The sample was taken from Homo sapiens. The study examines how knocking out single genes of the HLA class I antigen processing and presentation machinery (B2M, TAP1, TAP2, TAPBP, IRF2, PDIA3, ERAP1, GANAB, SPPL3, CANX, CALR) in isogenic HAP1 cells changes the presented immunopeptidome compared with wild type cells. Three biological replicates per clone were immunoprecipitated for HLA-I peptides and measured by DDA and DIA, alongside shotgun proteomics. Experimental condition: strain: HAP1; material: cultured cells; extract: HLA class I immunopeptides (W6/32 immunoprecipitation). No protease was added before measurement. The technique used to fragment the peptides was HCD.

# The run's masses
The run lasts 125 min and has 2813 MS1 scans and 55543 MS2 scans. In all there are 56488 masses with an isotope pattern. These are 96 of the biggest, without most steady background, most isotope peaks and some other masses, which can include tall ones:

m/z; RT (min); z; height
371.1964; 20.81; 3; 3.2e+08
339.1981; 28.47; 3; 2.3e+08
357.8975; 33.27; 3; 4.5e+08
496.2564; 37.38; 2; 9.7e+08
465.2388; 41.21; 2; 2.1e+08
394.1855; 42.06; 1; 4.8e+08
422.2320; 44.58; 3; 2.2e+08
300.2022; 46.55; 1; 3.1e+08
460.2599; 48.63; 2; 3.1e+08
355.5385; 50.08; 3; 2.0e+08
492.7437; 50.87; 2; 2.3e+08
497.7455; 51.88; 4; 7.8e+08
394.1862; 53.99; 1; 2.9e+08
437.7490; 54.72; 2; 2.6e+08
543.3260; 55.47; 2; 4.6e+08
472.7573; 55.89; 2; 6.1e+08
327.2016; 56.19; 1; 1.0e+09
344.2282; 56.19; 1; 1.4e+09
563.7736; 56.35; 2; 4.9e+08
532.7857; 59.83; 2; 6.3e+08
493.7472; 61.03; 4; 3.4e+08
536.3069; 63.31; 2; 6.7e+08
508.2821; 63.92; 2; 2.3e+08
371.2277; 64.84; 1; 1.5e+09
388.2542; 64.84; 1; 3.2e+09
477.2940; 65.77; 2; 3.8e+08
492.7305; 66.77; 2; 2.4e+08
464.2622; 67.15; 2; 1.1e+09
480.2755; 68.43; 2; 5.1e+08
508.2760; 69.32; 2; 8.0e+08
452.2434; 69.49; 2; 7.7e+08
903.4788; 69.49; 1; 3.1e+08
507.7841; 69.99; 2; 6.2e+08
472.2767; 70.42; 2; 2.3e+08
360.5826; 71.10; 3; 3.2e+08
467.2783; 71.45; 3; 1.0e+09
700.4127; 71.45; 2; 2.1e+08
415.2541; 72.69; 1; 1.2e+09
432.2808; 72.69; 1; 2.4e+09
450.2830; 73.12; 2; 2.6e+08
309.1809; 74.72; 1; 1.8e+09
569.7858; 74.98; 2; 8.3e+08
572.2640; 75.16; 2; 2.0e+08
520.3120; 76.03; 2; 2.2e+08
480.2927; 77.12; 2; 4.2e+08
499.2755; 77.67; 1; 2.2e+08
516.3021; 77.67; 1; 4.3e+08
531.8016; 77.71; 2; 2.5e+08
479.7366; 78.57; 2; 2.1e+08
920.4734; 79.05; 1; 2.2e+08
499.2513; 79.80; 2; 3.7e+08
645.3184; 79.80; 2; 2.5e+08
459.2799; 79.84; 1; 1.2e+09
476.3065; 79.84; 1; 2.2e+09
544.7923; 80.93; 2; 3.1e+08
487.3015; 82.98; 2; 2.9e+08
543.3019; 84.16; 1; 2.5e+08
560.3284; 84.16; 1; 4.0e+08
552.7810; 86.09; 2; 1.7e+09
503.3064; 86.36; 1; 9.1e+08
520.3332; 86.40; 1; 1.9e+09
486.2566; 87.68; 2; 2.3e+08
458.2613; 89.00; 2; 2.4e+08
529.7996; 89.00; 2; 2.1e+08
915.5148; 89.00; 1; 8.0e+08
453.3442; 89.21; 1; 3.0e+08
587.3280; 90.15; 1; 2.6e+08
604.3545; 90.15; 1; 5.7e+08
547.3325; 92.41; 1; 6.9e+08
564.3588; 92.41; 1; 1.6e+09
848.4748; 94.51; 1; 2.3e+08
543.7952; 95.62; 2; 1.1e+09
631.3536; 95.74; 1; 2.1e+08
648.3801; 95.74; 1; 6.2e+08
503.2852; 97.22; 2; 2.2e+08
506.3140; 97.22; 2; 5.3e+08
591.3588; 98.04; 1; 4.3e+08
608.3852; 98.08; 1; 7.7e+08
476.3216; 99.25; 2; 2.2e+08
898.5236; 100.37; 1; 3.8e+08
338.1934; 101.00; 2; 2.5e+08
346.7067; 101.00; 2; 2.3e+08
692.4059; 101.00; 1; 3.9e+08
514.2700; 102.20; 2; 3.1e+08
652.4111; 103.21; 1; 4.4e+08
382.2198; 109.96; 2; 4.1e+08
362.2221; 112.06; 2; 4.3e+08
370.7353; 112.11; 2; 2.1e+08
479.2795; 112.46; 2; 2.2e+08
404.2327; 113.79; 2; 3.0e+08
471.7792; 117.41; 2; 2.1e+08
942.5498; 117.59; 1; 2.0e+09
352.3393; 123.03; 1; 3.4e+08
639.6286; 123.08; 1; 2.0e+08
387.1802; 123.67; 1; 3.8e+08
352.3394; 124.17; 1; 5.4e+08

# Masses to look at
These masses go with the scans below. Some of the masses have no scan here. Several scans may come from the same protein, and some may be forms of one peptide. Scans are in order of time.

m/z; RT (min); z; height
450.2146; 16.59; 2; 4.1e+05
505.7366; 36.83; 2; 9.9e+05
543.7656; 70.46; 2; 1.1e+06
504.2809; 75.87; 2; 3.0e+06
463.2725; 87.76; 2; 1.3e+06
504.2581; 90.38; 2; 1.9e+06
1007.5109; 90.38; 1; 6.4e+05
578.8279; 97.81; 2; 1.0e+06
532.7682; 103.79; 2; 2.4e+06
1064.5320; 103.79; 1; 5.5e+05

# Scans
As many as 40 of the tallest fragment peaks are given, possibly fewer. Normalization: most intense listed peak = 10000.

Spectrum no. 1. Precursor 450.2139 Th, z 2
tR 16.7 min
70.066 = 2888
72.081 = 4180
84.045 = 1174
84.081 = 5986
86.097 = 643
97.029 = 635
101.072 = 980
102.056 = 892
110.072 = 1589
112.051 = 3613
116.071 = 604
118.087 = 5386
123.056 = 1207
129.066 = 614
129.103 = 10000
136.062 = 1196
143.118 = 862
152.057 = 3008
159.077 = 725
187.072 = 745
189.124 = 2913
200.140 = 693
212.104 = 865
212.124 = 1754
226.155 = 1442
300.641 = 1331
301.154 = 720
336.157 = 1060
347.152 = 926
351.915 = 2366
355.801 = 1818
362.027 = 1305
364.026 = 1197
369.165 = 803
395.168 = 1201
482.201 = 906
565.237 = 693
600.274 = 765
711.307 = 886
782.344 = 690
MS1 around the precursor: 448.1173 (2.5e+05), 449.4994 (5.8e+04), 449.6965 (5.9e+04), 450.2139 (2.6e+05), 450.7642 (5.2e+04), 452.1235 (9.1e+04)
Assigned peaks: {"y1": 118.087, "imm V": 72.081, "y2": 189.124, "imm H": 110.072, "b4": 395.168, "imm E-H2O": 84.045, "imm Q": 101.072, "b7-H2O^2": 347.152, "b5": 482.201, "imm E": 102.056, "b7": 711.307, "b2": 187.072, "a2": 159.077, "b6-H2O": 565.237, "b8": 782.344}
Best candidate: GEAHSTQAV (confidence 0.98)
Protein: Nuclear pore complex protein Nup133 (NUP133, Q8WUM0)

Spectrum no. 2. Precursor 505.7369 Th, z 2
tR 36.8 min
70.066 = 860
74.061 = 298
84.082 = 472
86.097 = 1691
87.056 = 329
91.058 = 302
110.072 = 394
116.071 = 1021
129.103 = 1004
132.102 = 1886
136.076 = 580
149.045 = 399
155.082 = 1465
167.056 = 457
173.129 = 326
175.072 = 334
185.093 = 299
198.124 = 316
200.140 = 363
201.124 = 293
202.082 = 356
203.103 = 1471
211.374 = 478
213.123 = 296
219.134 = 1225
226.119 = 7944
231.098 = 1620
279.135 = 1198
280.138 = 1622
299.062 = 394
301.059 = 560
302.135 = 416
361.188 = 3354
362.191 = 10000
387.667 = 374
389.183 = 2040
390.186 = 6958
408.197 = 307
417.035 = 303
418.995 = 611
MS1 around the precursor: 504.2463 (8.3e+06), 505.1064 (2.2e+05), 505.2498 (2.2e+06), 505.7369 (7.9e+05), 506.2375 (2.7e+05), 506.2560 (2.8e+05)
Assigned peaks: {"y1": 132.102, "imm L/I": 86.097, "b2": 231.098, "a2": 203.103, "y2": 219.134, "b3": 302.135, "imm N": 87.056, "a1": 74.061, "y2-H2O": 201.124}
Best candidate: TEATTSNSSL (confidence 0.90)
Protein: Mis18-binding protein 1 (MIS18BP1, Q6P0N0)

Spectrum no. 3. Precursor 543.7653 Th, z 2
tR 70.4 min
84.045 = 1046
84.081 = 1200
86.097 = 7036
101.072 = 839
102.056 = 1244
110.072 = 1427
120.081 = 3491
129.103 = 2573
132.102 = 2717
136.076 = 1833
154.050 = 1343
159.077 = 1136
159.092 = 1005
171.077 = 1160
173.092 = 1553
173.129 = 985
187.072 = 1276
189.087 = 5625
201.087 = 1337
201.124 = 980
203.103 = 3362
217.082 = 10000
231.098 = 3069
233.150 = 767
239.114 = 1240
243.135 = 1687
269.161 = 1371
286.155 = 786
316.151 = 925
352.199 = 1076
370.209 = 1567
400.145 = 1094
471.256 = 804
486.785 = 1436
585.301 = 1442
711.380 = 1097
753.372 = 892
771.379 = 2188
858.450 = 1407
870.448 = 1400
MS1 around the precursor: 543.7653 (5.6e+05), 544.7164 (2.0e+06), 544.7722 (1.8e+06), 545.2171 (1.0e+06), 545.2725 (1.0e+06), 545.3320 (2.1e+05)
Assigned peaks: {"b2": 217.082, "imm L/I": 86.097, "a2": 189.087, "y1": 132.102, "y6": 771.379, "y3": 370.209, "y5": 585.301, "imm H": 110.072, "y7": 870.448, "imm E": 102.056, "internal TH": 239.114, "y3-H2O": 352.199, "imm E-H2O": 84.045, "imm W": 159.092, "b3": 316.151, "y6-H2O": 753.372, "y4": 471.256, "internal VW": 286.155, "y2": 233.150}
Best candidate: SEVWNTHTL (confidence 0.99)
Protein: Serine protease FAM111B (FAM111B, Q6SJ93)

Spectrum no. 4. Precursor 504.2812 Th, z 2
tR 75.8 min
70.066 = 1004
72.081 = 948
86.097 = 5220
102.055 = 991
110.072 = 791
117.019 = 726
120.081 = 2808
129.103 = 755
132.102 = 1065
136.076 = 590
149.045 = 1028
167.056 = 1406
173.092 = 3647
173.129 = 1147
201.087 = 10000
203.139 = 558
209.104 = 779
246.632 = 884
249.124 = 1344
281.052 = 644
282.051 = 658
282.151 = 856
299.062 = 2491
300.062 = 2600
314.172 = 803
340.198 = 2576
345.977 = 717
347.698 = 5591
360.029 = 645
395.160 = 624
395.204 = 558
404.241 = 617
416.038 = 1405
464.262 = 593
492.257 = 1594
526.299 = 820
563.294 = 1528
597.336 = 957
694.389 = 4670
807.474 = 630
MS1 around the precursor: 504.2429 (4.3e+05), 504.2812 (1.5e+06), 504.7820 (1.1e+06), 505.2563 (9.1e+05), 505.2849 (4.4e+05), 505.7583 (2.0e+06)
Assigned peaks: {"b2": 201.087, "y7^2": 347.698, "imm L/I": 86.097, "y7": 694.389, "a2": 173.092, "y3": 340.198, "internal PASVH": 492.257, "internal PASVHA": 563.294, "y1": 132.102, "imm P": 70.066, "imm E": 102.055, "y6": 597.336, "imm V": 72.081, "y5": 526.299, "b3": 314.172, "imm H": 110.072, "internal HA": 209.104, "y8": 807.474, "y8^2": 404.241, "internal ASVH": 395.204, "y2": 203.139}
Best candidate: AELPASVHAL (confidence 0.99)
Protein: Flotillin-2 (FLOT2, Q14254)

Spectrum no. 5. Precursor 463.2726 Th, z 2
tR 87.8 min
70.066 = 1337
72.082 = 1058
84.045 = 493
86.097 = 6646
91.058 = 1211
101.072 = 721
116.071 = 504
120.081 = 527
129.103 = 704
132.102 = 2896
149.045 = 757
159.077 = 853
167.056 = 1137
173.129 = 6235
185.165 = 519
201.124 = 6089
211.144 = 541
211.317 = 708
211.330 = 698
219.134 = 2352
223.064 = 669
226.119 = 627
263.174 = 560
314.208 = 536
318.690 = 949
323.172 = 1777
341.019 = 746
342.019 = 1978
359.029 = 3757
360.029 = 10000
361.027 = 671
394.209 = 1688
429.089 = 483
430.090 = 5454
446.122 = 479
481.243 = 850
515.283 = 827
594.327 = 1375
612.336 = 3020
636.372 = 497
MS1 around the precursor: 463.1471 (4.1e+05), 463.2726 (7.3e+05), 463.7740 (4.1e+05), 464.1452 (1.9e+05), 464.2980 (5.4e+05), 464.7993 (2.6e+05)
Assigned peaks: {"imm L/I": 86.097, "a2": 173.129, "b2": 201.124, "y6": 612.336, "y1": 132.102, "y2": 219.134, "internal PPQ": 323.172, "internal PPQA": 394.209, "y6-H2O": 594.327, "imm P": 70.066, "imm V": 72.082, "internal AS": 159.077, "internal PPQAS": 481.243, "y5": 515.283, "imm Q": 101.072, "internal PQ": 226.119, "internal IP": 211.144, "b3": 314.208, "b6": 636.372, "imm Q-NH3": 84.045}
Best candidate: TVIPPQASL (confidence 0.99)
Protein: Peptidyl-prolyl cis-trans isomerase FKBP10 (FKBP10, Q96AY3)

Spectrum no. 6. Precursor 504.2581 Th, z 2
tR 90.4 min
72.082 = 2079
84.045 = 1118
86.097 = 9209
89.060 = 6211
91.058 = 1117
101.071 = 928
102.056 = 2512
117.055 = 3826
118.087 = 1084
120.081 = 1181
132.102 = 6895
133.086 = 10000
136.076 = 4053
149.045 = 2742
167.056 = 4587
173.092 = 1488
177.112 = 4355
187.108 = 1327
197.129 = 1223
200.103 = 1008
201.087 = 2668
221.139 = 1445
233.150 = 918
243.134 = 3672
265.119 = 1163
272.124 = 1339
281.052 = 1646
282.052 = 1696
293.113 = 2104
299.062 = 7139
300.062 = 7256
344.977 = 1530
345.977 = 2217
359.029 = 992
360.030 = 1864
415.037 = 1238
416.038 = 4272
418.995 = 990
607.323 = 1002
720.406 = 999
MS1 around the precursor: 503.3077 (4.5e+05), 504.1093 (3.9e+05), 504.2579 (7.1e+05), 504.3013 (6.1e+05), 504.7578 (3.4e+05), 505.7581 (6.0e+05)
Assigned peaks: {"imm L/I": 86.097, "y1": 132.102, "imm Y": 136.076, "y2-H2O": 243.134, "b2": 201.087, "imm E": 102.056, "a2": 173.092, "b3": 272.124, "imm E-H2O": 84.045, "imm Q": 101.071}
Best candidate: AEAQLAYEL (confidence 0.90)
Protein: Flotillin-2 (FLOT2, Q14254)

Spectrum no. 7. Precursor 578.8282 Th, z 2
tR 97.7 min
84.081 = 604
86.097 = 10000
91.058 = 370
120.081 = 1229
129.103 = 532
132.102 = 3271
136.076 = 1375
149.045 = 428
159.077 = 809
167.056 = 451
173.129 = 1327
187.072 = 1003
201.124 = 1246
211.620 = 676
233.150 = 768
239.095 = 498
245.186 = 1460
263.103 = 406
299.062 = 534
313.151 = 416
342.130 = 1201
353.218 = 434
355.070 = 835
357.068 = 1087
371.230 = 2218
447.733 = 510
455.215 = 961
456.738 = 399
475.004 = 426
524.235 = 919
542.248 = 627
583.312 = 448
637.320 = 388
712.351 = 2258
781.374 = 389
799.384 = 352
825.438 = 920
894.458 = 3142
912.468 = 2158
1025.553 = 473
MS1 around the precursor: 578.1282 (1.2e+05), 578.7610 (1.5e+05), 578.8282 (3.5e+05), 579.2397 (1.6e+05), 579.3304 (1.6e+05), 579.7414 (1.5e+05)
Assigned peaks: {"imm L/I": 86.097, "y1": 132.102, "b8-H2O": 894.458, "b6": 712.351, "b3": 371.230, "b8": 912.468, "y2": 245.186, "internal IS-CO": 173.129, "internal IS": 201.124, "internal PDE": 342.130, "internal EIPD": 455.215, "b7": 825.438, "internal PDEIS": 542.248, "imm K-NH3": 84.081, "b8-H2O^2": 447.733, "b9": 1025.553, "b5": 583.312, "b3-H2O": 353.218, "b8^2": 456.738}
Best candidate: KEIPDEISIL (confidence 0.99)
Protein: Pigment epithelium-derived factor (SERPINF1, P36955)

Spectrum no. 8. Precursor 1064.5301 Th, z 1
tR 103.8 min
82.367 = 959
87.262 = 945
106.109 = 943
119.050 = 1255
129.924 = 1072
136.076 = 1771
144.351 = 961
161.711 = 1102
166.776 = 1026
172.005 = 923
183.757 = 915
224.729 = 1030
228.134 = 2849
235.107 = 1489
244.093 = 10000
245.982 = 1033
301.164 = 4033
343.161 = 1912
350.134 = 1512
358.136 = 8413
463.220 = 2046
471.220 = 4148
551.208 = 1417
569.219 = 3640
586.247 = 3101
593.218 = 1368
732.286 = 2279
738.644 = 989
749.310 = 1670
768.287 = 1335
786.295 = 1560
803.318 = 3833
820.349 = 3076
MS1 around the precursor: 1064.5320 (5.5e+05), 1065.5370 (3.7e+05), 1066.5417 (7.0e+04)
Assigned peaks: {"b2": 244.093, "b3": 358.136, "b4": 471.220, "b7-NH3": 803.318, "b5-NH3": 569.219, "b5": 586.247, "b7": 820.349, "internal NL": 228.134, "b6-NH3": 732.286, "internal LDYA": 463.220, "internal NLD": 343.161, "imm Y": 136.076, "b6": 749.310, "internal DYA": 350.134, "internal YA": 235.107}
Best candidate: NENLDYAIL (confidence 0.99)
Protein: Serine protease FAM111B (FAM111B, Q6SJ93)

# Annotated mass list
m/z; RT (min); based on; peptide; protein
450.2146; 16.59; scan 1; GEAHSTQAV; NUP133
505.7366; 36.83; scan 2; TEATTSNSSL; MIS18BP1
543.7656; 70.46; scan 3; SEVWNTHTL; FAM111B
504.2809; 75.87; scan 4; AELPASVHAL; FLOT2
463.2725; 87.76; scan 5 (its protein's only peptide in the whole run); TVIPPQASL; FKBP10 (rests on one peptide)
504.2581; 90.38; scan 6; AEAQLAYEL; FLOT2
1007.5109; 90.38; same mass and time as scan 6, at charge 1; AEAQLAYEL; FLOT2
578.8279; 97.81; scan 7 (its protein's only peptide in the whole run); KEIPDEISIL; SERPINF1 (rests on one peptide)
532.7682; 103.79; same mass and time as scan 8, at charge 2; NENLDYAIL; FAM111B
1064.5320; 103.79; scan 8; NENLDYAIL; FAM111B

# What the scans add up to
- Scans 3 and 8: 2 peptides of Serine protease FAM111B (FAM111B, Q6SJ93). These scans cover residues 540-548 and 631-639 of its 734 residues.
- Scans 4 and 6: 2 peptides of Flotillin-2 (FLOT2, Q14254). These scans cover residues 235-243 and 400-409 of its 428 residues.